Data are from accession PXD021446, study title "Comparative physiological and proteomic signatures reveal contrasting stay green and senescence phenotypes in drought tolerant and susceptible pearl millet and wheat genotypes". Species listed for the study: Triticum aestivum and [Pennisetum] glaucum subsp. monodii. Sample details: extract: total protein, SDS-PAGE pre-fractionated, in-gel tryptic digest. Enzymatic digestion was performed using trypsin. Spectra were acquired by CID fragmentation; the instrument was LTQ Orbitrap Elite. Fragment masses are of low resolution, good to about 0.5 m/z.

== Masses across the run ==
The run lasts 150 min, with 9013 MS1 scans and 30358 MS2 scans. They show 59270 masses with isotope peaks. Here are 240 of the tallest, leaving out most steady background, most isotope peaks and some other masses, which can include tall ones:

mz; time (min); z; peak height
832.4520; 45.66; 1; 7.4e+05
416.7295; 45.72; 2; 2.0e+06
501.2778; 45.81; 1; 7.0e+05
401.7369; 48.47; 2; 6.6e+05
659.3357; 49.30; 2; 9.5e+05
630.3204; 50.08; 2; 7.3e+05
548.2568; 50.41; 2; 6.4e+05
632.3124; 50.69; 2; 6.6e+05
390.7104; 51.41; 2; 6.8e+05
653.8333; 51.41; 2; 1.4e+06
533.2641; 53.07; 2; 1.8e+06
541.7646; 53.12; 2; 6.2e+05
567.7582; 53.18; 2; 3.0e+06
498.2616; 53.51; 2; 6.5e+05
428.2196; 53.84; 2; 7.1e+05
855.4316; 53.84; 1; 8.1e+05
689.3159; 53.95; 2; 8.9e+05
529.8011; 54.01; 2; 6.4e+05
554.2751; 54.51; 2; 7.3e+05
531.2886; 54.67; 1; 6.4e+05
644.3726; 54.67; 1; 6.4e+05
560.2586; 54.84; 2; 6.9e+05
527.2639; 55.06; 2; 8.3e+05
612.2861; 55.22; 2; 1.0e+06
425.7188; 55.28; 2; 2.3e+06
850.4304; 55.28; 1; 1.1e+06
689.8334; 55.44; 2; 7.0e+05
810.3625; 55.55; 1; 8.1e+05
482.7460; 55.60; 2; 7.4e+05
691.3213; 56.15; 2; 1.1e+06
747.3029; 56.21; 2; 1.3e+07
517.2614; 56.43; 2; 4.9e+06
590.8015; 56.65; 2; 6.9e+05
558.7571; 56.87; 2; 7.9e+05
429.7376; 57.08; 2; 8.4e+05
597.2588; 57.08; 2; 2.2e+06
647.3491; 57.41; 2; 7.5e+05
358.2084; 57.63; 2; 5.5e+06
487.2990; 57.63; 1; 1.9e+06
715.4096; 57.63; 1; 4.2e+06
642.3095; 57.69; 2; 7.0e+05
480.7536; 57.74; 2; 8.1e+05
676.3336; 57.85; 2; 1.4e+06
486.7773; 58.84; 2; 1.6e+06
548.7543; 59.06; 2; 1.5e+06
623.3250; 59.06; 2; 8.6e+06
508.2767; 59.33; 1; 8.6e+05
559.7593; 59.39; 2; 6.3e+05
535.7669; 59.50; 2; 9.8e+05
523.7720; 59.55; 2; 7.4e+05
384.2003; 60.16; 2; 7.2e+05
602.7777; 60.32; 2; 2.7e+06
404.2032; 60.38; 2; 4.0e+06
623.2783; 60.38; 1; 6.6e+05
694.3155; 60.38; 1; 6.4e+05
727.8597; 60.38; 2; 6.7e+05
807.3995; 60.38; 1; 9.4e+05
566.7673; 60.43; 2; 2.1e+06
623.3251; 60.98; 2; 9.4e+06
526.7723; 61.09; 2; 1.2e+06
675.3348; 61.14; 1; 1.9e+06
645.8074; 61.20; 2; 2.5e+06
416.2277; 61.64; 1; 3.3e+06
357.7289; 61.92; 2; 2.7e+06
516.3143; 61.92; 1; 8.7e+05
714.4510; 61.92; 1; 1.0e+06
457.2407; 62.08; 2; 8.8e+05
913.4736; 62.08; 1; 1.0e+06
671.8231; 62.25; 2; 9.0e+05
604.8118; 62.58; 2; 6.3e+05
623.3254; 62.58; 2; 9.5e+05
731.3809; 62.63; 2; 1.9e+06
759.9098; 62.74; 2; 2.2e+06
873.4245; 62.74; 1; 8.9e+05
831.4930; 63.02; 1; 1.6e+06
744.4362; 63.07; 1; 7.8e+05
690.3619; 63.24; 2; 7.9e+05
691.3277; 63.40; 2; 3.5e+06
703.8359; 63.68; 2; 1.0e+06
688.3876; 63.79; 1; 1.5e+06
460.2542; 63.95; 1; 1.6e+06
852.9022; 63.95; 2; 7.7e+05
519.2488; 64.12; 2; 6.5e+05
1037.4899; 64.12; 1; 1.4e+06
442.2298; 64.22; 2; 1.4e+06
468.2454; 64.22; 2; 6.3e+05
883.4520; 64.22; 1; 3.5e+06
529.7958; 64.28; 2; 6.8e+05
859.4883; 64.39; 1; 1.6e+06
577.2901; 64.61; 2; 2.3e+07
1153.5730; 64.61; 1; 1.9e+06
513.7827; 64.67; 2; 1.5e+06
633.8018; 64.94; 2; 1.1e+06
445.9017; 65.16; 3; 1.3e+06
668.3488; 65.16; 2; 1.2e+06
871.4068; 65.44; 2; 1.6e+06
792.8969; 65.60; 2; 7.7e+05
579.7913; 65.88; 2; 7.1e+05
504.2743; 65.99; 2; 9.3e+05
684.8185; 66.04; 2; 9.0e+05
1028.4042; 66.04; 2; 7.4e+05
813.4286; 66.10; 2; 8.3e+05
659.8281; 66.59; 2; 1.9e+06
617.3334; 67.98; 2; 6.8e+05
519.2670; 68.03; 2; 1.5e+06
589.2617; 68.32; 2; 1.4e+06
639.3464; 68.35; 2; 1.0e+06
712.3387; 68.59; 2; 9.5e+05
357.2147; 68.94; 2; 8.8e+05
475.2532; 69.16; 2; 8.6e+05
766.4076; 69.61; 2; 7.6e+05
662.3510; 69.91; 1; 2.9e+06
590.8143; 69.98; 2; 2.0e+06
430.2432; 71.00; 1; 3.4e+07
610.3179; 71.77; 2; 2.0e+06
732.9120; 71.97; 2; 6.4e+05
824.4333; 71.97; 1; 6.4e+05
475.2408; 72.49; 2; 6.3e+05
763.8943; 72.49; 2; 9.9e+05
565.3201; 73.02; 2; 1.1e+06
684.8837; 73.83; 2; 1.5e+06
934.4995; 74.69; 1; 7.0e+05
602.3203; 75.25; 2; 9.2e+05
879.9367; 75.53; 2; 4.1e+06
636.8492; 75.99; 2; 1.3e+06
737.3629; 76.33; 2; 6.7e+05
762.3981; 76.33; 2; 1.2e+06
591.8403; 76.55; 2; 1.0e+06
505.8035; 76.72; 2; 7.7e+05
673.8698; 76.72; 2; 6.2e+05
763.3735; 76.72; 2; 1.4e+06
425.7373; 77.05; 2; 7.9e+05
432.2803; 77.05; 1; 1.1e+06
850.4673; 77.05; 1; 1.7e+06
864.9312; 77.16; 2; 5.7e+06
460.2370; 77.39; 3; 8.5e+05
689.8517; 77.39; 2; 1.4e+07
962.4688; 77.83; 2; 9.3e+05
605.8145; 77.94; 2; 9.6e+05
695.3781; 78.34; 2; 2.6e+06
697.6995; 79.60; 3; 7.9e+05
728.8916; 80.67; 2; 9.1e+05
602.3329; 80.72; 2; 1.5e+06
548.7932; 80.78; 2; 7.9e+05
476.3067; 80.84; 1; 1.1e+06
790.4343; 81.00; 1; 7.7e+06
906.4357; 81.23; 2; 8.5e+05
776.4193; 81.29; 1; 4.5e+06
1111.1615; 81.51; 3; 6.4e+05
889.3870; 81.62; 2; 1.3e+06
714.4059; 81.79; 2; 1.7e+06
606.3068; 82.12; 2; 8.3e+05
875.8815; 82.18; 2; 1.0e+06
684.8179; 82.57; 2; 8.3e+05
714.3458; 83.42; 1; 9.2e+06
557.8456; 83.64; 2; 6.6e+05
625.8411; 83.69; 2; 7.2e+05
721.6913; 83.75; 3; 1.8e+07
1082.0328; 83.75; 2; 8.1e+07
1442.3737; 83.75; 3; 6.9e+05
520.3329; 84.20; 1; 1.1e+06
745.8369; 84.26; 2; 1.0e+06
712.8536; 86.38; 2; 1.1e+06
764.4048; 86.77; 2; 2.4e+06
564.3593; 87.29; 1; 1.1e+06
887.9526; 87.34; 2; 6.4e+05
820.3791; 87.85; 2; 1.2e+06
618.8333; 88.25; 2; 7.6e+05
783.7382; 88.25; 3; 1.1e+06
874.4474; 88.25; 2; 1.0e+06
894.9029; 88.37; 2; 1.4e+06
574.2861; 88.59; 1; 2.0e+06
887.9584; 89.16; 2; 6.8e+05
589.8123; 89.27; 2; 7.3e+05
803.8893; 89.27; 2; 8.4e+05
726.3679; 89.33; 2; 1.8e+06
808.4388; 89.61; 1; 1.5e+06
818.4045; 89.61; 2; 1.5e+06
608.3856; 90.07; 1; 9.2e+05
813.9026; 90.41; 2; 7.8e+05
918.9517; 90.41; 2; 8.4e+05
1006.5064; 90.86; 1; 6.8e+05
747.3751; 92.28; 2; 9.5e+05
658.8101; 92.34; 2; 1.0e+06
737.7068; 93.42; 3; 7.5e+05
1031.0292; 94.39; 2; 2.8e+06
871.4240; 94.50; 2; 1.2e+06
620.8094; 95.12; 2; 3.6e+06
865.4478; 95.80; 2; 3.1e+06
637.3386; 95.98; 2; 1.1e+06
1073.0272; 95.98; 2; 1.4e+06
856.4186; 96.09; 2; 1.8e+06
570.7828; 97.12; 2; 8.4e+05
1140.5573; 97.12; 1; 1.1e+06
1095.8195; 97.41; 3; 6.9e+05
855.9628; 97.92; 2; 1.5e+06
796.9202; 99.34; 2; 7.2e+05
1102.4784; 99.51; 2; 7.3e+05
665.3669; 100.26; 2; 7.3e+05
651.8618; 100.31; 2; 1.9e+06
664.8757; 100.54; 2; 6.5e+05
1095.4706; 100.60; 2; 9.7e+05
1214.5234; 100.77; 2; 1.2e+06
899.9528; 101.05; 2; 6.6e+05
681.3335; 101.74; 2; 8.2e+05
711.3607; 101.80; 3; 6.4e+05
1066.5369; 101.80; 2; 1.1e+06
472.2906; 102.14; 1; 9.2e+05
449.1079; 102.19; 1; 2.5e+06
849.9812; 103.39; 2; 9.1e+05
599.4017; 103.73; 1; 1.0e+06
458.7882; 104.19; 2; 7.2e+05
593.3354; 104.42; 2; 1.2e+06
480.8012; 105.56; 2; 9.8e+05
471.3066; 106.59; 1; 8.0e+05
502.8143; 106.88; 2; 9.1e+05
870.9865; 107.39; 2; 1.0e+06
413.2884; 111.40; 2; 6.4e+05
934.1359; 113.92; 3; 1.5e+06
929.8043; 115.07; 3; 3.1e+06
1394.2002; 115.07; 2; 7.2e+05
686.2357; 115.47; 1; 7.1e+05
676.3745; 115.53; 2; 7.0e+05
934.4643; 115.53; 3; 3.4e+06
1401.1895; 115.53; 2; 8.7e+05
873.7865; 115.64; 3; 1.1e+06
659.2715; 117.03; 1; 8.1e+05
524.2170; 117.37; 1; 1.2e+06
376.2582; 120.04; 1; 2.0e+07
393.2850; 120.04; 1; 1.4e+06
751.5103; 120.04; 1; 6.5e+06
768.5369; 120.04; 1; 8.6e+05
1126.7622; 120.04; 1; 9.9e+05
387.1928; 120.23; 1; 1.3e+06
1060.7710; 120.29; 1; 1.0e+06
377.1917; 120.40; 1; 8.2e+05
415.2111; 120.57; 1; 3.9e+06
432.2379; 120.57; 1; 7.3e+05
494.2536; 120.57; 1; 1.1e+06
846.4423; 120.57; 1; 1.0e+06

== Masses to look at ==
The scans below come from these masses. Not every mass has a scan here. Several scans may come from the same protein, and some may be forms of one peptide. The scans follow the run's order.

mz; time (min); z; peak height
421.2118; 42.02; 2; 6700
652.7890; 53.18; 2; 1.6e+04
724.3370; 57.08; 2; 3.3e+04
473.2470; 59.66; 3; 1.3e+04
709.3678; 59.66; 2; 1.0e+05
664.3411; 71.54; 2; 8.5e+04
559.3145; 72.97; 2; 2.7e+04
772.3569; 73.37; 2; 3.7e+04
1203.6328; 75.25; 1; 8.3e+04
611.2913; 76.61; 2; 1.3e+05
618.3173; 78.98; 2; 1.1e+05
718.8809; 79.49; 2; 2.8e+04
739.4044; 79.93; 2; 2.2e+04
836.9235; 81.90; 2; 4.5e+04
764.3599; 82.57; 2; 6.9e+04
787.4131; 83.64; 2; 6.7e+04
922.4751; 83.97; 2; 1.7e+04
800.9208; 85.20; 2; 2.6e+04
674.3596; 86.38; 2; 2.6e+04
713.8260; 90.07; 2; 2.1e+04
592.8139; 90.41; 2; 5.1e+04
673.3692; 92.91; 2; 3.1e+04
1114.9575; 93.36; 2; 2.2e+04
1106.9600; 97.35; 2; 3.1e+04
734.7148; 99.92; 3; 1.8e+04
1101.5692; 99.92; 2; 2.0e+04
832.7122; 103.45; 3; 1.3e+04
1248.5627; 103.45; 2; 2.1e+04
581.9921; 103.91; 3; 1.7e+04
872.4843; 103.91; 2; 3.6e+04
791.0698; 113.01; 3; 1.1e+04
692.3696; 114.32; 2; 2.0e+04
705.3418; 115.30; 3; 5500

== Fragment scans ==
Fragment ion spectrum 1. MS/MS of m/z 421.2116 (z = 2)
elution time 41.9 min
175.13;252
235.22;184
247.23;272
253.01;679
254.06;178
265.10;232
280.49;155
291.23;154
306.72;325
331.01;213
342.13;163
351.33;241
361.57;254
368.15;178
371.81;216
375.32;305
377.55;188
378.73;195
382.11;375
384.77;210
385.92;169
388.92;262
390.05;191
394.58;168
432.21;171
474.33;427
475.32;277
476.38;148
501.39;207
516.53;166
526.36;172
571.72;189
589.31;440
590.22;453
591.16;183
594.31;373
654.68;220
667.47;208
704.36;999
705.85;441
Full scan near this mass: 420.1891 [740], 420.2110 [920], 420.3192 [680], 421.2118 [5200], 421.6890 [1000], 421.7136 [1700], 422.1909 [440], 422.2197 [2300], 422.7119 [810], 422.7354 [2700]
Identified fragments:
175.13	y1 +R
375.32	y3 +SL
474.33	y4 +V
589.31	y5 +D
704.36	y6 +D
253.01	b2 +HD
368.15	b3 +D
Rank 1: HDDVSLR
P(correct): 99%
Other contenders: none close
Protein: cinnamyl-alcohol dehydrogenase (CAD-D5, A0A3B6H1R2, Triticum aestivum)

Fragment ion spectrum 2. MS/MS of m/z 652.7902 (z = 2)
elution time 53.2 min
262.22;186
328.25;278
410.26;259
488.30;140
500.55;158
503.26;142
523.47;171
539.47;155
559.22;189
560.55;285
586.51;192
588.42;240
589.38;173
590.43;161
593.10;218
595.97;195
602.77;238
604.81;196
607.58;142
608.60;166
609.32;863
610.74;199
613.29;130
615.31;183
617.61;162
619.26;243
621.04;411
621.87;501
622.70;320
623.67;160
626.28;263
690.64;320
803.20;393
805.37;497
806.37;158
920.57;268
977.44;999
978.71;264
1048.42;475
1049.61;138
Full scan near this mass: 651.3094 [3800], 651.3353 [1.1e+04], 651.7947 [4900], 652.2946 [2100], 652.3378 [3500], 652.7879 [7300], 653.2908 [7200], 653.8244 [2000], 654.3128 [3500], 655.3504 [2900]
Identified fragments:
262.22	y2 +SR
619.26	y5 +DEL
690.64	y6 +A
805.37	y7 +D
920.57	y8 +D
977.44	y9 +G
1048.42	y10 +A
560.55	y11^2+ +A
595.97	y12^2+ +A
328.25	b5
615.31	b8 +GDD
806.37	y7 13C
1049.61	y10 13C
Rank 1: GGAAAGDDADELSR
P(correct): 99%
Other contenders: none close
Protein: Translation initiation factor eIF2B subunit epsilon (CFC21_094492, A0A9R1LN83, Triticum aestivum)

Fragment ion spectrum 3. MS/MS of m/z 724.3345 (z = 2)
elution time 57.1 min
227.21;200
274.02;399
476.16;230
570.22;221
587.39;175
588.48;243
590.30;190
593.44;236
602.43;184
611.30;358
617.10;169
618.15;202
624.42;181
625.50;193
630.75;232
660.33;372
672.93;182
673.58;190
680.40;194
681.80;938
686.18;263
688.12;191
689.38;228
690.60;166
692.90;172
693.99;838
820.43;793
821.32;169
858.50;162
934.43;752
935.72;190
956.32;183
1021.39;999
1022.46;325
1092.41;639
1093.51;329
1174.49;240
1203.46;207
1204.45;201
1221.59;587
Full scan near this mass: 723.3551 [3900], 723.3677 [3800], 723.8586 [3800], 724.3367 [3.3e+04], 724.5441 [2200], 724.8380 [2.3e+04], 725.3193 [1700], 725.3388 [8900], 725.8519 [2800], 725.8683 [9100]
Identified fragments:
274.02	y2 +VR
476.16	y4 +SD
590.30	y5 +N
820.43	y7 +DD
934.43	y8 +N
1021.39	y9 +S
1092.41	y10 +A
1221.59	y11 +E
227.21	b2 +LL
858.50	b8
1174.49	b11 +NSD
1203.46	y11-18
602.43	y11-18^2+
611.30	y11^2+ or b6-17
821.32	y7 13C
1022.46	y9 13C
1093.51	y10 13C
Rank 1: LLEASNDDNSDVR
P(correct): 99%
Other contenders: none close
Protein: Importin N-terminal domain-containing protein (LOC123188091, A0A3B6C600, Triticum aestivum)

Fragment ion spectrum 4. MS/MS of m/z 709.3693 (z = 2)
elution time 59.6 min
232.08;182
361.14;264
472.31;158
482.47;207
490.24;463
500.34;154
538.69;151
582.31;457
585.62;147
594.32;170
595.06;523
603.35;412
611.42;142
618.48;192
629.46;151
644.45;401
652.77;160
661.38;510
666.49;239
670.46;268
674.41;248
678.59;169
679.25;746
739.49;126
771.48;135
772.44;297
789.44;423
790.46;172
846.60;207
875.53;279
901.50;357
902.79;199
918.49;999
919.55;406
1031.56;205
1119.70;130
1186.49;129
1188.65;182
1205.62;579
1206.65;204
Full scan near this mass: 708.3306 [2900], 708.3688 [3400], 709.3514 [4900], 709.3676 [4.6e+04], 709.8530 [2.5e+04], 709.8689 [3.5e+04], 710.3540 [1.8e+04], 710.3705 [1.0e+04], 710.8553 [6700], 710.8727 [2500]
Identified fragments:
232.08	y2 +GR
361.14	y3 +E
490.24	y4 +E
661.38	y5 +K(+43.01)
789.44	y6 +Q
918.49	y7 +E
1031.56	y8 +I
1205.62	y10 +SS
603.35	y10^2+
500.34	b5
629.46	b6 +E
1186.49	b10
771.48	y6-18
772.44	y6-17
901.50	y7-17
1188.65	y10-17
482.47	b5-18
611.42	b6-18
739.49	b7-18
472.31	y4-18 or a5
790.46	y6 13C
919.55	y7 13C
1206.65	y10 13C
Rank 1: IVSSIEQK(+43.01)EEGR
P(correct): 90%
Other contenders: none close
Protein: 14-3-3 domain-containing protein (LOC123167873, A0A3B6TRP9, Triticum aestivum)

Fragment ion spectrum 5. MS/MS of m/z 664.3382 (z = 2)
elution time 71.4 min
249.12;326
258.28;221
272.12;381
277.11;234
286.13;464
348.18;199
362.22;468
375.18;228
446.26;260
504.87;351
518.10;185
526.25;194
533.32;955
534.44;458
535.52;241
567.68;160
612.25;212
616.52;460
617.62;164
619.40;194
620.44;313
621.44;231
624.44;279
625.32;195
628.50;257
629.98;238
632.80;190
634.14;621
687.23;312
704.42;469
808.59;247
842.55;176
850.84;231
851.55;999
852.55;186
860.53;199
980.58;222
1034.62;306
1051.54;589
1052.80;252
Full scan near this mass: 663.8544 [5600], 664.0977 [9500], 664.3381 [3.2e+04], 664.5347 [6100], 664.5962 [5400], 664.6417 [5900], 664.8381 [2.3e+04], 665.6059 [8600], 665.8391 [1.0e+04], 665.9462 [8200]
Identified fragments:
375.18	y3 +AER
446.26	y4 +A
533.32	y5 +S
704.42	y6 +K(+43.01)
851.55	y7 +F
980.58	y8 +E
1051.54	y9 +A
526.25	y9^2+
277.11	b2 +YL
348.18	b3 +A
624.44	b5 +EF
258.28	y5-18^2+
249.12	a2
534.44	y5 13C
852.55	y7 13C
Rank 1: YLAEFK(+43.01)SAAER
P(correct): 90%
Other contenders: none close
Protein: 14-3-3 domain-containing protein (LOC123167873, A0A3B6TRP9, Triticum aestivum)

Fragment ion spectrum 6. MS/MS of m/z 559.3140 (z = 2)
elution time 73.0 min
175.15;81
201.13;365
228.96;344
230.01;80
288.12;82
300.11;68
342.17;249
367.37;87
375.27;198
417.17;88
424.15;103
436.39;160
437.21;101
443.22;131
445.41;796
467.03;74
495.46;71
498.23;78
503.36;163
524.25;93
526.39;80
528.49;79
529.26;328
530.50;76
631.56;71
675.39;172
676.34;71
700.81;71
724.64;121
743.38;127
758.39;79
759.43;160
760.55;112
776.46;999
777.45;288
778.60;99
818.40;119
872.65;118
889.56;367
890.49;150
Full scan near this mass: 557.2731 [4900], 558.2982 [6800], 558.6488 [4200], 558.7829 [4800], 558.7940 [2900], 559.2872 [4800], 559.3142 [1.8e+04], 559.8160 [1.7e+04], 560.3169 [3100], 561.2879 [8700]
Identified fragments:
175.15	y1 +R
288.12	y2 +L
375.27	y3 +S
675.39	y5 +EK(+43.01)
776.46	y6 +T
889.56	y7 +I
445.41	y7^2+
228.96	b2 +DI
342.17	b3 +I
443.22	b4 +T
743.38	b6 +EK(+43.01)
529.26	y4-17
758.39	y6-18
759.43	y6-17
436.39	y7-18^2+
201.13	a2
676.34	y5 13C
777.45	y6 13C
890.49	y7 13C
Rank 1: DIITEK(+43.01)SLR
P(correct): 85%
Other contenders: another sequence or form (15%)
Protein: dihydroxy-acid dehydratase (CFC21_102828, A0A9R1M685, Triticum aestivum)

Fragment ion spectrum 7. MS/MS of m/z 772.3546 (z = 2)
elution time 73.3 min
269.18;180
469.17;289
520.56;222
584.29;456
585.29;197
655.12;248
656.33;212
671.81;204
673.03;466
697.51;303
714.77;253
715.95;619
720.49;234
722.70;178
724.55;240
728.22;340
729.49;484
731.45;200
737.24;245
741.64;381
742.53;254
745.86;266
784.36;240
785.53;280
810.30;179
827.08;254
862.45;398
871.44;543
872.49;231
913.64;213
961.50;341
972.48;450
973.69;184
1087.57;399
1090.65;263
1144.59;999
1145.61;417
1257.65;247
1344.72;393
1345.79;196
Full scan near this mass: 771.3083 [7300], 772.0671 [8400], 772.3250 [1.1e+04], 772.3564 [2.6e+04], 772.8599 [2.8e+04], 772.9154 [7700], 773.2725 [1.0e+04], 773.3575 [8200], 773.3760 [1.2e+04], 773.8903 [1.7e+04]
Identified fragments:
469.17	y3 +FM(+15.99)R
584.29	y4 +D
697.51	y5 +L
784.36	y6 +S
871.44	y7 +S
972.48	y8 +T
1087.57	y9 +D
1144.59	y10 +G
1257.65	y11 +I
1344.72	y12 +S
673.03	y12^2+
737.24	y13^2+ +Q
269.18	b3-18
585.29	y4 13C
872.49	y7 13C
1145.61	y10 13C
1345.79	y12 13C
Rank 1: AQSIGDTSSLDFM(+15.99)R
P(correct): 99%
Other contenders: none close
Protein: Histidine kinase/HSP90-like ATPase domain-containing protein (A0A3B6MP73, Triticum aestivum)

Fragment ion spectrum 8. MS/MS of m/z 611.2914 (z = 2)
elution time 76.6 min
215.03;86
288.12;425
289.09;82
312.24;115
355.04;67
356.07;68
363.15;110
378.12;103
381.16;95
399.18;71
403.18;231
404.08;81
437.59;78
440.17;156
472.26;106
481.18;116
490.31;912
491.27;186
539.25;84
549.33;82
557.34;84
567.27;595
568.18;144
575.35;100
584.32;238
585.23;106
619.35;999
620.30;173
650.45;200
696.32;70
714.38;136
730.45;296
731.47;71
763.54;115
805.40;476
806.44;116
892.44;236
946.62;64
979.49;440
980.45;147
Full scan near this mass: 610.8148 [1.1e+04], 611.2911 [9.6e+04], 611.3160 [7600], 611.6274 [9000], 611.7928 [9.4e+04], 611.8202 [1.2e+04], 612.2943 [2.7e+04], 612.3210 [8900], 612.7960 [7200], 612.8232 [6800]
Identified fragments:
288.12	y2 +LR
490.31	y4 +SD
619.35	y5 +E
805.40	y6 +W
892.44	y7 +S
979.49	y8 +S
472.26	y4-18
437.59	y7-18^2+
312.24	b3-18
399.18	b4-18
714.38	b6-18
215.03	a2
575.35	a5
403.18	y3 or y6^2+
491.27	y4 13C
620.30	y5 13C
806.44	y6 13C
980.45	y8 13C
Rank 1: ELSSWESDLR
P(correct): 99%
Other contenders: none close
Protein: Secretory carrier-associated membrane protein (LOC123054468, A0A096UNB2, Triticum aestivum)

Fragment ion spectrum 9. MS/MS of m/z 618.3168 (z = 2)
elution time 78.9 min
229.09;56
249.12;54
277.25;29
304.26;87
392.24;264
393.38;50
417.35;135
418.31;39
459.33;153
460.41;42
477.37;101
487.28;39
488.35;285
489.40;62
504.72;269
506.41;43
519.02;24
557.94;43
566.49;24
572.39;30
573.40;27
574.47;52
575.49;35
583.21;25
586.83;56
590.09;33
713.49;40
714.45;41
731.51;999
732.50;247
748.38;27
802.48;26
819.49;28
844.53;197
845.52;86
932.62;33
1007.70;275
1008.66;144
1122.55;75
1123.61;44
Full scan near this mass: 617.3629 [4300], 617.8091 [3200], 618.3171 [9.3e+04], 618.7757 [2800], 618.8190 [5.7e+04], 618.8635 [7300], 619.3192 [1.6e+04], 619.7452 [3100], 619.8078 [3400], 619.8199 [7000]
Identified fragments:
304.26	y2 +ER
417.35	y3 +L
488.35	y4 +A
731.51	y6 +NE
844.53	y7 +I
1007.70	y8 +Y
504.72	y8^2+
1122.55	y9 +D
229.09	b2 +ID
392.24	b3 +Y
748.38	b6 +INE
819.49	b7 +A
932.62	b8 +L
713.49	y6-18
714.45	y6-17
487.28	b4-18
802.48	b7-17
477.37	a4
393.38	b3 13C
418.31	y3 13C
489.40	y4 13C
732.50	y6 13C
845.52	y7 13C
1008.66	y8 13C
1123.61	y9 13C
Rank 1: IDYINEALER
P(correct): 99%
Other contenders: none close
Protein: cinnamyl-alcohol dehydrogenase (CAD-D5, A0A3B6H1R2, Triticum aestivum)

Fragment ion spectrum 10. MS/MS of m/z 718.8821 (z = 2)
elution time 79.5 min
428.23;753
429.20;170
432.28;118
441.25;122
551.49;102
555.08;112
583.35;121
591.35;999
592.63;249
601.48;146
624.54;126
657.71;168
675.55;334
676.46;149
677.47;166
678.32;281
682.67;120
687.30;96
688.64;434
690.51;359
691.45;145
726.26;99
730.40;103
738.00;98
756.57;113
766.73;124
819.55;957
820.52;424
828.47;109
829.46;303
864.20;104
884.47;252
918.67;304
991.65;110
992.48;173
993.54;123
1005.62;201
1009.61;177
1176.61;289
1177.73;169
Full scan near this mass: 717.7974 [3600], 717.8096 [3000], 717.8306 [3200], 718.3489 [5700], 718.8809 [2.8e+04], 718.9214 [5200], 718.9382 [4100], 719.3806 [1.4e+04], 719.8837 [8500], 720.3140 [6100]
Identified fragments:
428.23	y4
591.35	y5 +Y
690.51	y6 +V
819.55	y7 +E
918.67	y8 +V
1005.62	y9 +S
1176.61	y11 +GN
432.28	b4
1009.61	b9
601.48	b6-17
730.40	b7-17
828.47	b8-18
829.46	b8-17
991.65	b9-18
992.48	b9-17
429.20	y4 13C
691.45	y6 13C
820.52	y7 13C
993.54	b9-17 13C
1177.73	y11 13C
Rank 1: FLGNSVEVYPVGR
P(correct): 99%
Other contenders: none close
Protein: Oxysterol-binding protein (CFC21_058055, A0A9R1GMB2, Triticum aestivum)

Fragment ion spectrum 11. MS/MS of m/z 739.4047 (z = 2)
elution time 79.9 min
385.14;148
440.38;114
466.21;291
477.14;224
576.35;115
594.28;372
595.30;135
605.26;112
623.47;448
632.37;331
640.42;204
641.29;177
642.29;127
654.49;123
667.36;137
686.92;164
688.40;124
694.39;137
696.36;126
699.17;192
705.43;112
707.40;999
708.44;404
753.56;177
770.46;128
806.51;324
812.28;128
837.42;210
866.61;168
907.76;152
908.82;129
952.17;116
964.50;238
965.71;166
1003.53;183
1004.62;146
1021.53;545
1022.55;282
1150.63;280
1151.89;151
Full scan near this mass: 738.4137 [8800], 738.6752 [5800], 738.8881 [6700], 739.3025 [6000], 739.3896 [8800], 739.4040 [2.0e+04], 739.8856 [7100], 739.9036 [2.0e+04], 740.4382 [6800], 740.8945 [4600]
Identified fragments:
466.21	y4
594.28	y5 +Q
707.40	y6 +L
806.51	y7 +V
964.50	y9 +GT
1021.53	y10 +G
1150.63	y11 +E
632.37	y12^2+ +L
1003.53	y10-18
623.47	y12-18^2+
595.30	y5 13C
708.44	y6 13C
1004.62	y10-18 13C
1022.55	y10 13C
Rank 1: TLLEGGTVLQYGAR
P(correct): 99%
Other contenders: none close
Protein: Electron transfer flavoprotein-ubiquinone oxidoreductase (LOC123048404, A0A3B5XZY9, Triticum aestivum)

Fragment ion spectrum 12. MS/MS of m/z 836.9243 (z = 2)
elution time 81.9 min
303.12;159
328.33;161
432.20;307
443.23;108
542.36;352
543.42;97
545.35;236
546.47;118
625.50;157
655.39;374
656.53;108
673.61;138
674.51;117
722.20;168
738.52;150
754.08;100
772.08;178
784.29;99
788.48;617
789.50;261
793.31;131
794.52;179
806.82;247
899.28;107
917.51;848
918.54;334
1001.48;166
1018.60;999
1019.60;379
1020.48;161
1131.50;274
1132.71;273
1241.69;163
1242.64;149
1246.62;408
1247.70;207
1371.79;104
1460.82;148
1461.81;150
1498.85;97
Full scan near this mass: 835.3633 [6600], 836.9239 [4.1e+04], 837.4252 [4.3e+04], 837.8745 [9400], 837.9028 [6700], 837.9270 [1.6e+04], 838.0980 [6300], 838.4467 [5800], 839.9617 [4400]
Identified fragments:
303.12	y2 +QR
432.20	y3 +E
545.35	y4 +L
788.48	y6 +DQ
917.51	y7 +E
1018.60	y8 +T
1131.50	y9 +L
1246.62	y10 +D
673.61	y11^2+ +V
1460.82	y12 +D
328.33	b3 +VID
542.36	b5 +VD
655.39	b6 +L
1241.69	b11
1498.85	b13 +EQ
1001.48	y8-17
738.52	b7-18
543.42	b5 13C
656.53	b6 13C
789.50	y6 13C
918.54	y7 13C
1019.60	y8 13C
1242.64	b11 13C
1247.70	y10 13C
1461.81	y12 13C
Rank 1: VIDVDLTEDQLEQR
P(correct): 99%
Other contenders: none close
Protein: dihydroxy-acid dehydratase (CFC21_102828, A0A9R1M685, Triticum aestivum)

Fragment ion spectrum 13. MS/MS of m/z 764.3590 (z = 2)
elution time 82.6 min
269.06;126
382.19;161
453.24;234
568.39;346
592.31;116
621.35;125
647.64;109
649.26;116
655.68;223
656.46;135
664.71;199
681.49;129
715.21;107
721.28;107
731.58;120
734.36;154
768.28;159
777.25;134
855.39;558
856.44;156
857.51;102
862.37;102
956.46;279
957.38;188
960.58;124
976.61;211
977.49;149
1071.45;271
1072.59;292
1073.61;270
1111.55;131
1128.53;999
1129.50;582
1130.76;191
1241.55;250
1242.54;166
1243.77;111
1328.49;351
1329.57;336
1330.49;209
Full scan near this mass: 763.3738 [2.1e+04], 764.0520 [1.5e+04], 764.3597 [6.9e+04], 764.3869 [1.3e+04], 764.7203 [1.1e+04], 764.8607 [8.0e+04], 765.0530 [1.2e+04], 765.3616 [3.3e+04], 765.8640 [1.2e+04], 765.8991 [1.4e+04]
Compared with scan 7, this peptide measures about 15.99 Da lighter. Moved by the same mass: that scan's y3 to 453.24, y4 to 568.39, y5 to 681.49, y6 to 768.28, y7 to 855.39.
Identified fragments:
453.24	y3 +FMR
568.39	y4 +D
681.49	y5 +L
768.28	y6 +S
855.39	y7 +S
956.46	y8 +T
1071.45	y9 +D
1128.53	y10 +G
1241.55	y11 +I
621.35	y11^2+
1328.49	y12 +S
664.71	y12^2+
960.58	b10
1111.55	y10-17
269.06	b3-18
382.19	b4-18
856.44	y7 13C
957.38	y8 13C
1129.50	y10 13C
1242.54	y11 13C
1329.57	y12 13C
Rank 1: AQSIGDTSSLDFMR
P(correct): 99%
Other contenders: none close
Protein: Histidine kinase/HSP90-like ATPase domain-containing protein (A0A3B6MP73, Triticum aestivum)

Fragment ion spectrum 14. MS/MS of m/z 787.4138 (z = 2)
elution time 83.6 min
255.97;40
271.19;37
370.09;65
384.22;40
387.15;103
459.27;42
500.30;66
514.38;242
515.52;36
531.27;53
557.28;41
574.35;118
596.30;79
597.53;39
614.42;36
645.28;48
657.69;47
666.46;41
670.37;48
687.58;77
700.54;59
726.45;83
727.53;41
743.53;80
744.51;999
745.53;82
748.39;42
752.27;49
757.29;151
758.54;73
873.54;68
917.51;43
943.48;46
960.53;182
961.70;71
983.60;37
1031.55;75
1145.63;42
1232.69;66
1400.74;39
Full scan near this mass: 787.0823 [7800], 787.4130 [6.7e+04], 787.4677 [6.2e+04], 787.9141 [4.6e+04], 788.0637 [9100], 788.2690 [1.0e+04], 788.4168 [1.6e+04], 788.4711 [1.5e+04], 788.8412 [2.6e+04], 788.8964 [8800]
Identified fragments:
459.27	y3 +K(+43.01)LR
574.35	y4 +D
687.58	y5 +L
758.54	y6 +A
873.54	y7 +D
960.53	y8 +S
1031.55	y9 +A
1145.63	y10 +N
1232.69	y11 +S
666.46	y12^2+ +V
614.42	b6
271.19	y2-17
557.28	y4-17
670.37	y5-17
943.48	y8-17
596.30	b6-18
983.60	b10-17
961.70	y8 13C
Rank 1: ELVSNASDALDK(+43.01)LR
P(correct): 90%
Other contenders: none close
Protein: Histidine kinase/HSP90-like ATPase domain-containing protein (A0A3B6MP73, Triticum aestivum)

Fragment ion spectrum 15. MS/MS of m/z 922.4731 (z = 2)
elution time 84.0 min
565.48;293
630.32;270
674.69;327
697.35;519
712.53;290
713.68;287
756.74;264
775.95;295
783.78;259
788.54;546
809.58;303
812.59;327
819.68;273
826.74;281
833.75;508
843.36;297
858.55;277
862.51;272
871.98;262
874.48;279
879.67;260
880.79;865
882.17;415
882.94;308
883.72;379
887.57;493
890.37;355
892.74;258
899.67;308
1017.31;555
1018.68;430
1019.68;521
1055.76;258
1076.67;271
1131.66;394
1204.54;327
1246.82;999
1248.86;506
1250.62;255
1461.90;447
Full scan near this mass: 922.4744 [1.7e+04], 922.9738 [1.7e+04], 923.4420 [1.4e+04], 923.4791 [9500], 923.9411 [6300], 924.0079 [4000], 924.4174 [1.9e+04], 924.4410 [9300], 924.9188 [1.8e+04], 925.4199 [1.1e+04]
Identified fragments:
788.54	y6
1018.68	y8 +TE
1131.66	y9 +L
1246.82	y10 +D
826.74	b7
Rank 1: K(+43.01)VIDVDLTEDQLEQR
P(correct): 35%
Other contenders: another sequence or form (65%)
Protein: dihydroxy-acid dehydratase (CFC21_102828, A0A9R1M685, Triticum aestivum), if the peptide is right

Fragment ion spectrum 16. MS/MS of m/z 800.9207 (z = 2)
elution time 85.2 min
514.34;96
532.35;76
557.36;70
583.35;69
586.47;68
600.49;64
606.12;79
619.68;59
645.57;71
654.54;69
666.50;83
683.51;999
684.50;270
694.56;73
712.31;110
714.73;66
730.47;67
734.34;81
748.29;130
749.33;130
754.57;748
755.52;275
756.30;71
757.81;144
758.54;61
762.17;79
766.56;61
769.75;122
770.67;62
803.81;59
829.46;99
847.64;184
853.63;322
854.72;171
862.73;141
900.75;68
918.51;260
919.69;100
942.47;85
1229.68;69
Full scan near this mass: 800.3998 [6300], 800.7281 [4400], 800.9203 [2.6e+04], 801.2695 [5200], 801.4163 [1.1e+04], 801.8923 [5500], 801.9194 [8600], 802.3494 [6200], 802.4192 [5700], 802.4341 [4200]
Identified fragments:
586.47	y5
683.51	y6 +P
754.57	y7 +A
853.63	y8 +V
748.29	b7
918.51	b9 +VA
666.50	y6-17
583.35	b6-18
730.47	b7-18
829.46	b8-18
684.50	y6 13C
755.52	y7 13C
854.72	y8 13C
919.69	b9 13C
Rank 1: ALDEDGFVAPGQIIR
P(correct): 90%
Other contenders: none close
Protein: DNA-directed RNA polymerase subunit beta (LOC123136573, A0A3B6PI12, Triticum aestivum)

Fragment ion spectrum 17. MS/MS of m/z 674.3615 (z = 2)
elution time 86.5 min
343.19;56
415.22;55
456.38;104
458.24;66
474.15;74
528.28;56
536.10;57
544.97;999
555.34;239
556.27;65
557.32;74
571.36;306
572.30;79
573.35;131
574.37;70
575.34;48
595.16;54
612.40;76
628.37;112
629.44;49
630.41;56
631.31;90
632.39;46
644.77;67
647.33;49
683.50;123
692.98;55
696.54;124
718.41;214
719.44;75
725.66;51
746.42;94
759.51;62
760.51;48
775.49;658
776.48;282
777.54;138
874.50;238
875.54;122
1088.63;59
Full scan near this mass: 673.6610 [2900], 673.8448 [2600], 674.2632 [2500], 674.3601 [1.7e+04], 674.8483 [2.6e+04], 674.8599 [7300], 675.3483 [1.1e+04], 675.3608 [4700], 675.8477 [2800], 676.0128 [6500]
Identified fragments:
571.36	y5
718.41	y6 +F
775.49	y7 +G
573.35	b6
630.41	b7 +G
343.19	b4-18
555.34	b6-18
612.40	b7-18
759.51	b8-18
456.38	y4-18 or b5-18
874.50	y8 or b9
556.27	b6-18 13C
572.30	y5 13C
719.44	y6 13C
776.48	y7 13C
Rank 1: GTMALVGFPGEIR
P(correct): 99%
Other contenders: none close
Protein: cinnamyl-alcohol dehydrogenase (CAD-D5, A0A3B6H1R2, Triticum aestivum)

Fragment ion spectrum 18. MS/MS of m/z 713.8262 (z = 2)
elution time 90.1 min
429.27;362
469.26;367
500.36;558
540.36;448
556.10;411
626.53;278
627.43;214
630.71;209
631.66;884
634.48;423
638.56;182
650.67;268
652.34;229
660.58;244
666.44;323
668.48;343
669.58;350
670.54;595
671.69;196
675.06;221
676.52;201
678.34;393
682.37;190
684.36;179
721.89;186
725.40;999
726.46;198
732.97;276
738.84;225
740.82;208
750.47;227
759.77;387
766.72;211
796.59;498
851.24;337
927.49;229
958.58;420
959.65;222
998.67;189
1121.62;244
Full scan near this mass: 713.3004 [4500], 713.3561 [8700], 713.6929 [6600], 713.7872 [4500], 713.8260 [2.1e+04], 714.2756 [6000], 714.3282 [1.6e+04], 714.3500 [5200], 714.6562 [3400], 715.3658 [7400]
Identified fragments:
469.26	y3 +YMR
540.36	y4 +A
668.48	y5 +Q
725.40	y6 +G
796.59	y7 +A
927.49	y8 +M
998.67	y9 +A
429.27	b4
500.36	b5 +A
958.58	b10
1121.62	b11 +Y
684.36	b7-18
726.46	y6 13C
959.65	b10 13C
Rank 1: (+42.01)-SEVAAMAGQAYMR
P(correct): 99%
Other contenders: none close
Protein: Peroxisomal membrane protein (LOC123102335, A0A3B6KBV4, Triticum aestivum)

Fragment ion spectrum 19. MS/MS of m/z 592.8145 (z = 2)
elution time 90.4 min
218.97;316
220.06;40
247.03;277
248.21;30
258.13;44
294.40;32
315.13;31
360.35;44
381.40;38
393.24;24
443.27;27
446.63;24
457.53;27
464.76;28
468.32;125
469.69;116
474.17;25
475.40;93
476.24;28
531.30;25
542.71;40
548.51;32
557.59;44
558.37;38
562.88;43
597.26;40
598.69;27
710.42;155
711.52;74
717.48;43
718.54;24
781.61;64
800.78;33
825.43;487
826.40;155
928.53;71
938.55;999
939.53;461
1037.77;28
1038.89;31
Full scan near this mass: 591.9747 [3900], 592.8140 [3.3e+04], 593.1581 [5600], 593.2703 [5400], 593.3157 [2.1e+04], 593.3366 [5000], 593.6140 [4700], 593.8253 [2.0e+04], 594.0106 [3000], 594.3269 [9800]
Identified fragments:
381.40	y3 +SFK
468.32	y4 +S
597.26	y5 +E
710.42	y6 +I
825.43	y7 +D
938.55	y8 +I
469.69	y8^2+
247.03	b2 +FV
360.35	b3 +I
475.40	b4 +D
717.48	b6 +IE
476.24	b4 13C
711.52	y6 13C
718.54	b6 13C
826.40	y7 13C
939.53	y8 13C
Rank 1: FVIDIESSFK
P(correct): 99%
Other contenders: none close
Protein: cinnamyl-alcohol dehydrogenase (CAD-D5, A0A3B6H1R2, Triticum aestivum)

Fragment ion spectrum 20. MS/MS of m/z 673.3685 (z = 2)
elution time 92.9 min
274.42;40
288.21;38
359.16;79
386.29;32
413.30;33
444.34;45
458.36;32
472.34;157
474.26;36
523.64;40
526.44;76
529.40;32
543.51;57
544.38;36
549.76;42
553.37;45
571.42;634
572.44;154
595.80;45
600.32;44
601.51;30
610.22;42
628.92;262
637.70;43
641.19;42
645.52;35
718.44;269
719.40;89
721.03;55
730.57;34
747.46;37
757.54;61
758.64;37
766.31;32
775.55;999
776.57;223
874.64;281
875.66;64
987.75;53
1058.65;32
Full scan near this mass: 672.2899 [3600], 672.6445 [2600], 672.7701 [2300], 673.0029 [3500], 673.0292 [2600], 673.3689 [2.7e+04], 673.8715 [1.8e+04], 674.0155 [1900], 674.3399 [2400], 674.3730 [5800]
Identified fragments:
474.26	y4
718.44	y6 +FP
874.64	y8 +VG
987.75	y9 +L
359.16	b4
472.34	b5 +L
444.34	a5
543.51	a6
571.42	y5 or b6
775.55	y7 or b8
719.40	y6 13C
875.66	y8 13C
Rank 1: GVMALVGFPGEIR
P(correct): 99%
Other contenders: none close
Protein: a variant or close relative of cinnamyl-alcohol dehydrogenase (CAD-D5, A0A3B6H1R2, Triticum aestivum)

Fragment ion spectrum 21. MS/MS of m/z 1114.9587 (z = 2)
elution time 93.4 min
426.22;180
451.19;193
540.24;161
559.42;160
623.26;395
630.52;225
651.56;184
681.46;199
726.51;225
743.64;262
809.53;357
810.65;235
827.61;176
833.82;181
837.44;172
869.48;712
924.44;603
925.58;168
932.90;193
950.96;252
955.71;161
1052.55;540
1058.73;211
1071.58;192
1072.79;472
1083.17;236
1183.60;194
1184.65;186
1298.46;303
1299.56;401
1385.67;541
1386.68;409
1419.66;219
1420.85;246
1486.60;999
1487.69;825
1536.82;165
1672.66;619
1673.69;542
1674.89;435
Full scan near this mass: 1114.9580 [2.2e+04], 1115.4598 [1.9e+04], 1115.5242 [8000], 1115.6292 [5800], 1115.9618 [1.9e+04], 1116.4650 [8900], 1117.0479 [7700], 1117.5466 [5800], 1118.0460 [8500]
Identified fragments:
451.19	y3 +EM(+15.99)R
623.26	y5 +GD
809.53	y7 +DA
924.44	y8 +D
1052.55	y9 +Q
1183.60	y10 +M
1298.46	y11 +D
1385.67	y12 +S
1486.60	y13 +T
1672.66	y14 +W
743.64	b6
1420.85	b12
426.22	b4-18
540.24	b5-17
726.51	b6-17
827.61	b7-17
810.65	y7 13C
925.58	y8 13C
1386.68	y12 13C
1487.69	y13 13C
1673.69	y14 13C
Rank 1: DNLTLWTSDMQDDAGDEM(+15.99)R
P(correct): 99%
Other contenders: none close
Protein: 14-3-3 domain-containing protein (LOC123167873, A0A3B6TRP9, Triticum aestivum)

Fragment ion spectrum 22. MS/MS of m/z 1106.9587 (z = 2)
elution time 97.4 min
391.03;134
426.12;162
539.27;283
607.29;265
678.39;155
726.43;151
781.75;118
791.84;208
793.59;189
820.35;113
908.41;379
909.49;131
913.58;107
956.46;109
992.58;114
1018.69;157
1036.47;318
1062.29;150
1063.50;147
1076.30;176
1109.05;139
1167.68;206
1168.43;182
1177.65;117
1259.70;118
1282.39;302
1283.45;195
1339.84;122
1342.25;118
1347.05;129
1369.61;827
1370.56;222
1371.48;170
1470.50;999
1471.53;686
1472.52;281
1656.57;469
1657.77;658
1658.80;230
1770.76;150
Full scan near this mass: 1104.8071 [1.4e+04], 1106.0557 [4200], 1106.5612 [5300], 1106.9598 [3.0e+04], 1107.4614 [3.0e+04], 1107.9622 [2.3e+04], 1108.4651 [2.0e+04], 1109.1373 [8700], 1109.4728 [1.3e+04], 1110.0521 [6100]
Relative to scan 21, the neutral mass is about 16.00 Da lighter. Moved by the same mass: scan 21's y5 to 607.29, y7 to 793.59, y8 to 908.41, y9 to 1036.47, y10 to 1167.68.
Identified fragments:
607.29	y5
678.39	y6 +A
793.59	y7 +D
908.41	y8 +D
1036.47	y9 +Q
1167.68	y10 +M
1282.39	y11 +D
1369.61	y12 +S
1470.50	y13 +T
1656.57	y14 +W
992.58	y17^2+ +LTL
1177.65	b10
426.12	b4-18
539.27	b5-18
726.43	b6-17
913.58	b8-18
909.49	y8 13C
1283.45	y11 13C
1370.56	y12 13C
1471.53	y13 13C
Rank 1: DNLTLWTSDMQDDAGDEMR
P(correct): 99%
Other contenders: none close
Protein: 14-3-3 domain-containing protein (LOC123167873, A0A3B6TRP9, Triticum aestivum)

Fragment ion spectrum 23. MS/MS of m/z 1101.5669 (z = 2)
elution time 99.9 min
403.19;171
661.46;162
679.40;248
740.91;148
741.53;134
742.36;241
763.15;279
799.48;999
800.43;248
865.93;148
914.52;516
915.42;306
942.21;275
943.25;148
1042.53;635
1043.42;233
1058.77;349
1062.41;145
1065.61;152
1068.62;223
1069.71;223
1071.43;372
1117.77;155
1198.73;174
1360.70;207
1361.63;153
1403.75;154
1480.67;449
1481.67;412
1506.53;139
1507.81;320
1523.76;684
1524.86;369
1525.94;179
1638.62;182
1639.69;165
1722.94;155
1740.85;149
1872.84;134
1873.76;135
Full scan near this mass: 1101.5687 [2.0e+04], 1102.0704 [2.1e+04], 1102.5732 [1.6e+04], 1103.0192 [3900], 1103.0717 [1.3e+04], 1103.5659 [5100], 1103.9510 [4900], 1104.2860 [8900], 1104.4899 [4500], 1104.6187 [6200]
Identified fragments:
403.19	y3 +DIR
742.36	y6 +PEL
799.48	y7 +G
914.52	y8 +D
1198.73	y10 +LK(+43.01)
1523.76	y13 +PDL
1638.62	y14 +D
679.40	b6
1117.77	b10
1403.75	b12 +K(+43.01)D
1068.62	y9-17
1722.94	y15-17
661.46	b6-18
800.43	y7 13C
915.42	y8 13C
1524.86	y13 13C
1639.69	y14 13C
Rank 1: YLSVTDPDLLK(+43.01)DGPELDIR
P(correct): 40%
Other contenders: another sequence or form (60%)
Protein: Histidine kinase/HSP90-like ATPase domain-containing protein (A0A3B6MP73, Triticum aestivum), if the peptide is right

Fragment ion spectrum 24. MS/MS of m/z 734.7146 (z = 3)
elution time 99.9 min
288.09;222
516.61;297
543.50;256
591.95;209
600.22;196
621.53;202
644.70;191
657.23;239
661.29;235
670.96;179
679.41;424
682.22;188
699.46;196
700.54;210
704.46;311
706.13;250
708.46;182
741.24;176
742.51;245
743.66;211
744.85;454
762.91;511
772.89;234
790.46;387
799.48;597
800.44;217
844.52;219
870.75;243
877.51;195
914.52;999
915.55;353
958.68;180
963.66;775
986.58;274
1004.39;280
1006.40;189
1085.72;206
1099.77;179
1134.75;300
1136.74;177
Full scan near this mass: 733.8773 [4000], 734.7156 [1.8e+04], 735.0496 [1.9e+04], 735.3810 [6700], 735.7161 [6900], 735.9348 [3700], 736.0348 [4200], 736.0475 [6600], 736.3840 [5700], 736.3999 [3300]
Identified fragments:
742.51	y6
799.48	y7 +G
914.52	y8 +D
1085.72	y9 +K(+43.01)
543.50	y9^2+
600.22	y10^2+ +L
870.75	y15^2+
963.66	y17^2+ +SV
679.41	b6
661.29	b6-18
986.58	b9-18
800.44	y7 13C
915.55	y8 13C
Rank 1: YLSVTDPDLLK(+43.01)DGPELDIR
P(correct): 90%
Other contenders: none close
Protein: Histidine kinase/HSP90-like ATPase domain-containing protein (A0A3B6MP73, Triticum aestivum)

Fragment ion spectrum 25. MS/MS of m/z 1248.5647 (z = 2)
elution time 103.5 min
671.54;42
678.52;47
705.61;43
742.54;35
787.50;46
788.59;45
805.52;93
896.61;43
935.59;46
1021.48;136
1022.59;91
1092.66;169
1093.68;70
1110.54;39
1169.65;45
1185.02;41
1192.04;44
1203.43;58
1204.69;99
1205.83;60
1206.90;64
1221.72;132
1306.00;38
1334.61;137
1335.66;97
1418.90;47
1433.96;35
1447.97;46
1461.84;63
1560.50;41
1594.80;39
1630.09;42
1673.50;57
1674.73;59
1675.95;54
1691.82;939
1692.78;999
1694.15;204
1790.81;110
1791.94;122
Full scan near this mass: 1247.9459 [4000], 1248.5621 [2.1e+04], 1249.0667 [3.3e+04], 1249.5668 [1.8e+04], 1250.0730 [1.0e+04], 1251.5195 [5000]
Relative to scan 3, this peptide measures about 1048.46 Da heavier. Shared peaks include that scan's y9, y10 and y11.
Identified fragments:
705.61	y6
1021.48	y9 +SND
1092.66	y10 +A
1221.72	y11 +E
1334.61	y12 +L
1594.80	y14 +FL
1691.82	y15 +P
1790.81	y16 +V
805.52	b6
1203.43	y11-18
1204.69	y11-17
787.50	b6-18
678.52	a5
1022.59	y9 13C
1093.68	y10 13C
1205.83	y11-17 13C
1335.66	y12 13C
1692.78	y15 13C
Rank 1: YYDTYVPFLLEASNDDNSDVR
P(correct): 90%
Other contenders: none close
Protein: Importin N-terminal domain-containing protein (LOC123188091, A0A3B6C600, Triticum aestivum)

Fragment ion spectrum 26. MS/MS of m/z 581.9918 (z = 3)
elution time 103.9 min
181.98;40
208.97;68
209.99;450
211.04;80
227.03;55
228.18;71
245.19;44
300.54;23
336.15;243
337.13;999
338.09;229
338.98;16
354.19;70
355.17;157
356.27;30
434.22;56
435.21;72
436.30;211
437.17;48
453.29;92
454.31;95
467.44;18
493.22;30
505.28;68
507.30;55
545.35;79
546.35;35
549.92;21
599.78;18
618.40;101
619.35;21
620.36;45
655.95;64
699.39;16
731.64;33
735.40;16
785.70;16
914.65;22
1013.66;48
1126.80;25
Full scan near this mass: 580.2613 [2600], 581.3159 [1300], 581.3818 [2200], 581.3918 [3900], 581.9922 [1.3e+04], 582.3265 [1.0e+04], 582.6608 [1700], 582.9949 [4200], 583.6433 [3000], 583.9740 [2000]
Identified fragments:
434.22	y4
505.28	y5 +A
618.40	y6 +I
228.18	b2 +(+43.01)-AI
337.13	b6^2+
1013.66	b9 +KNV
507.30	b9^2+
620.36	b11^2+ +II
655.95	b12^2+ +A
619.35	y6 13C
Rank 1: (+43.01)-AISDEIKNVIIASATR
P(correct): 20%
Other contenders: AISDEIK(+43.01)NVIIASATR (15%); another sequence or form (65%)
Localization is not certain.
Protein: Importin N-terminal domain-containing protein (LOC123188091, A0A3B6C600, Triticum aestivum), if the peptide is right

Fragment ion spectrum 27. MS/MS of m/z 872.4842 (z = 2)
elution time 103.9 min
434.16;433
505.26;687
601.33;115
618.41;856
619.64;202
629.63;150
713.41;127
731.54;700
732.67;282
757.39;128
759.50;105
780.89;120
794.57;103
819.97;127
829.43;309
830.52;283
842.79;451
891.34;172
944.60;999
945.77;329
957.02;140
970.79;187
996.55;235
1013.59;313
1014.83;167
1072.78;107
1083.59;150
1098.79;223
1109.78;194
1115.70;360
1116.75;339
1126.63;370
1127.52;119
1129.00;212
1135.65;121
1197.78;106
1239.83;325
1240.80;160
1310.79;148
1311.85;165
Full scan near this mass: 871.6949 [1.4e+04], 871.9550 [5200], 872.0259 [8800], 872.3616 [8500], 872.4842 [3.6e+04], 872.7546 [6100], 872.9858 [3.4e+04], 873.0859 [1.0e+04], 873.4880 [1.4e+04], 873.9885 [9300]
Identified fragments:
434.16	y4
505.26	y5 +A
618.41	y6 +I
731.54	y7 +I
830.52	y8 +V
944.60	y9 +N
1115.70	y10 +K(+43.01)
1013.59	b9
1126.63	b10 +I
1239.83	b11 +I
1310.79	b12 +A
713.41	y7-18
996.55	b9-17
601.33	a6 or y6-17
732.67	y7 13C
945.77	y9 13C
1127.52	b10 13C
1240.80	b11 13C
Rank 1: AISDEIK(+43.01)NVIIASATR
P(correct): 90%
Other contenders: none close
Protein: Importin N-terminal domain-containing protein (LOC123188091, A0A3B6C600, Triticum aestivum)

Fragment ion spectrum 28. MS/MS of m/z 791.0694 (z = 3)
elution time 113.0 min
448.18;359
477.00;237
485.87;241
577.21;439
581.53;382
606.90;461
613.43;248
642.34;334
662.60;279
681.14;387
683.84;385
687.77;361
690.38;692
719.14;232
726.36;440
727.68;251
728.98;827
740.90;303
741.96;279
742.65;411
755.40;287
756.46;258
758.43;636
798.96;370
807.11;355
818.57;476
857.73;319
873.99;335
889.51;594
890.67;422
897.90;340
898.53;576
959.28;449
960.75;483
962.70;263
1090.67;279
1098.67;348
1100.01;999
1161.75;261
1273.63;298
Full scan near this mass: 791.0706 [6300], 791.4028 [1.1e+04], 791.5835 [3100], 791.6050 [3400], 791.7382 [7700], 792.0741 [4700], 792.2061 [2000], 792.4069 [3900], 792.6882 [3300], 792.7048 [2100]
Identified fragments:
448.18	y4
577.21	y5 +E
690.38	y6 +L
818.57	y7 +Q
889.51	y8 +A
960.75	y9 +A
1273.63	y12 +IAE
726.36	b8
485.87	b10^2+ +ML
1098.67	b11 +Q
642.34	b13^2+ +IA
897.90	b18^2+
962.70	b19^2+ +E
890.67	y8 13C
Rank 1: QIADVAGAMLQIAEAAQLEDGTR
P(correct): 90%
Other contenders: none close
Protein: Importin N-terminal domain-containing protein (LOC123188091, A0A3B6C600, Triticum aestivum)

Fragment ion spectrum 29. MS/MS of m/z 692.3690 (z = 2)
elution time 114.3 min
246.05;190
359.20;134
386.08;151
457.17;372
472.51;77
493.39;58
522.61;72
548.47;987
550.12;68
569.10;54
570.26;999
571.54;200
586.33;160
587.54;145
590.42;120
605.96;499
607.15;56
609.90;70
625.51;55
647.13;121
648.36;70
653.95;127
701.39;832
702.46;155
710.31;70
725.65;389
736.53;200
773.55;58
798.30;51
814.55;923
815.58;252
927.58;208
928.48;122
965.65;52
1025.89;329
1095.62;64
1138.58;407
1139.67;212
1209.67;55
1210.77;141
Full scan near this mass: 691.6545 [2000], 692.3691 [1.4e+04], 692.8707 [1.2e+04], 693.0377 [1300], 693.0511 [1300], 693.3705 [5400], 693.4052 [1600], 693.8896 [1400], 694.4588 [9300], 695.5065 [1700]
Identified fragments:
246.05	y2 +AR
359.20	y3 +I
472.51	y4 +I
586.33	y5 +N
701.39	y6 +D
814.55	y7 +L
927.58	y8 +L
1095.62	y10 +PA
548.47	y10^2+
1210.77	y11 +D
605.96	y11^2+
386.08	b3 +(+42.01)-MDP
457.17	b4 +A
570.26	b5 +L
798.30	b7 +LD
1138.58	b10 +NII
1209.67	b11 +A
702.46	y6 13C
815.58	y7 13C
928.48	y8 13C
1139.67	b10 13C
Rank 1: (+42.01)-MDPALLDNIIAR
P(correct): 99%
Other contenders: none close
Protein: Serine/threonine-protein phosphatase (CFC21_085379, A0A9R1LDT3, Triticum aestivum)

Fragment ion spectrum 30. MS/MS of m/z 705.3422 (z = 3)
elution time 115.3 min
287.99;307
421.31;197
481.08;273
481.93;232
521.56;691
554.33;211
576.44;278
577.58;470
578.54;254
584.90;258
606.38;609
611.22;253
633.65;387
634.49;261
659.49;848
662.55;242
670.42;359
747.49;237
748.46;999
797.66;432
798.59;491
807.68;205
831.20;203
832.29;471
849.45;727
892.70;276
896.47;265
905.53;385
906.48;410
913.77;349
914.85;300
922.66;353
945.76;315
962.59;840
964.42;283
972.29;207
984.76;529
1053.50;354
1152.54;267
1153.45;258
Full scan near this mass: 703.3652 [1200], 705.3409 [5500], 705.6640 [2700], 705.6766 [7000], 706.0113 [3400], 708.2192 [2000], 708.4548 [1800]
Identified fragments:
748.46	y7
849.45	y8 +T
962.59	y9 +L
913.77	y17^2+
1053.50	b9
1152.54	b10 +V
633.65	b11^2+ +L
797.66	b14^2+ +TNL
984.76	b18^2+
Rank 1: TWVDSFGEMVLTNLTTGDK
P(correct): 90%
Other contenders: none close
Protein: Oxysterol-binding protein (CFC21_058055, A0A9R1GMB2, Triticum aestivum)

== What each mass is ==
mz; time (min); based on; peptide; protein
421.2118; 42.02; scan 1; HDDVSLR; CAD-D5
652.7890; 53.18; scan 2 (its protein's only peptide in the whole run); GGAAAGDDADELSR; Translation initiation factor eIF2B subunit epsilon (A0A9R1LN83) (rests on one peptide)
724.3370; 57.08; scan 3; LLEASNDDNSDVR; Importin N-terminal domain-containing protein (A0A3B6C600)
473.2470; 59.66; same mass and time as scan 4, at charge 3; IVSSIEQK(+43.01)EEGR; 14-3-3 domain-containing protein (A0A3B6TRP9)
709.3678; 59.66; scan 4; IVSSIEQK(+43.01)EEGR; 14-3-3 domain-containing protein (A0A3B6TRP9)
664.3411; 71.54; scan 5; YLAEFK(+43.01)SAAER; 14-3-3 domain-containing protein (A0A3B6TRP9)
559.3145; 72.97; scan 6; DIITEK(+43.01)SLR; dihydroxy-acid dehydratase (A0A9R1M685)
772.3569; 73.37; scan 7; AQSIGDTSSLDFM(+15.99)R; Histidine kinase/HSP90-like ATPase domain-containing protein (A0A3B6MP73)
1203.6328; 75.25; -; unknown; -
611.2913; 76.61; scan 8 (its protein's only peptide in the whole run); ELSSWESDLR; Secretory carrier-associated membrane protein (A0A096UNB2) (rests on one peptide)
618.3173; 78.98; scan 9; IDYINEALER; CAD-D5
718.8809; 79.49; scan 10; FLGNSVEVYPVGR; Oxysterol-binding protein (A0A9R1GMB2)
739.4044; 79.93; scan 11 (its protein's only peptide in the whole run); TLLEGGTVLQYGAR; Electron transfer flavoprotein-ubiquinone oxidoreductase (A0A3B5XZY9) (rests on one peptide)
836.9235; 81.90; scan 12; VIDVDLTEDQLEQR; dihydroxy-acid dehydratase (A0A9R1M685)
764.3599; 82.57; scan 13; AQSIGDTSSLDFMR; Histidine kinase/HSP90-like ATPase domain-containing protein (A0A3B6MP73)
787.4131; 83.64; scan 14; ELVSNASDALDK(+43.01)LR; Histidine kinase/HSP90-like ATPase domain-containing protein (A0A3B6MP73)
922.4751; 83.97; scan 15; K(+43.01)VIDVDLTEDQLEQR (only a guess); dihydroxy-acid dehydratase (A0A9R1M685), if the peptide is right
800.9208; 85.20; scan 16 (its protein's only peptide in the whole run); ALDEDGFVAPGQIIR; DNA-directed RNA polymerase subunit beta (A0A3B6PI12) (rests on one peptide)
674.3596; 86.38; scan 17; GTMALVGFPGEIR; CAD-D5
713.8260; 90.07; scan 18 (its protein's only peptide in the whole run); (+42.01)-SEVAAMAGQAYMR; Peroxisomal membrane protein (A0A3B6KBV4) (rests on one peptide)
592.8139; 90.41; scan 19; FVIDIESSFK; CAD-D5
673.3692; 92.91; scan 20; GVMALVGFPGEIR; a variant or close relative of CAD-D5
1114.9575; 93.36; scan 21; DNLTLWTSDMQDDAGDEM(+15.99)R; 14-3-3 domain-containing protein (A0A3B6TRP9)
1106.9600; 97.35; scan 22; DNLTLWTSDMQDDAGDEMR; 14-3-3 domain-containing protein (A0A3B6TRP9)
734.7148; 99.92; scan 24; YLSVTDPDLLK(+43.01)DGPELDIR; Histidine kinase/HSP90-like ATPase domain-containing protein (A0A3B6MP73)
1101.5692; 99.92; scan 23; YLSVTDPDLLK(+43.01)DGPELDIR (only a guess); Histidine kinase/HSP90-like ATPase domain-containing protein (A0A3B6MP73), if the peptide is right
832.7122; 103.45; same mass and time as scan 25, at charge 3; YYDTYVPFLLEASNDDNSDVR; Importin N-terminal domain-containing protein (A0A3B6C600)
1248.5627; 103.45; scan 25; YYDTYVPFLLEASNDDNSDVR; Importin N-terminal domain-containing protein (A0A3B6C600)
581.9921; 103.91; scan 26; (+43.01)-AISDEIKNVIIASATR (only a guess); Importin N-terminal domain-containing protein (A0A3B6C600), if the peptide is right
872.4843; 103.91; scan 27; AISDEIK(+43.01)NVIIASATR; Importin N-terminal domain-containing protein (A0A3B6C600)
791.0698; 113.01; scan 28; QIADVAGAMLQIAEAAQLEDGTR; Importin N-terminal domain-containing protein (A0A3B6C600)
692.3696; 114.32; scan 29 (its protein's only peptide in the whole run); (+42.01)-MDPALLDNIIAR; Serine/threonine-protein phosphatase (A0A9R1LDT3) (rests on one peptide)
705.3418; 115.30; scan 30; TWVDSFGEMVLTNLTTGDK; Oxysterol-binding protein (A0A9R1GMB2)

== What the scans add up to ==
- Scans 1, 9, 17, 19 and 20: 5 peptides of cinnamyl-alcohol dehydrogenase (CAD-D5, A0A3B6H1R2, Triticum aestivum) or of its close relatives.
- Scans 3, 25, 27 and 28: 4 peptides of Importin N-terminal domain-containing protein (LOC123188091, A0A3B6C600, Triticum aestivum). These scans cover residues 277-299, 817-832 and 927-947 of its 1123 residues. Scan 26 may belong here too.
- Scans 4, 5, 21 and 22: 3 peptides of 14-3-3 domain-containing protein (LOC123167873, A0A3B6TRP9, Triticum aestivum). These scans cover residues 70-81, 139-149 and 234-252 of its 261 residues.
- Scans 6 and 12: 2 peptides of dihydroxy-acid dehydratase (CFC21_102828, A0A9R1M685, Triticum aestivum). These scans cover residues 287-295 and 547-560 of its 594 residues. Scan 15 may belong here too.
- Scans 7, 13, 14 and 24: 3 peptides of Histidine kinase/HSP90-like ATPase domain-containing protein (A0A3B6MP73, Triticum aestivum). These scans cover residues 281-313 and 835-848 of its 957 residues. Scan 23 may belong here too.
- Scans 10 and 30: 2 peptides of Oxysterol-binding protein (CFC21_058055, A0A9R1GMB2, Triticum aestivum). These scans cover residues 202-214 and 243-261 of its 463 residues.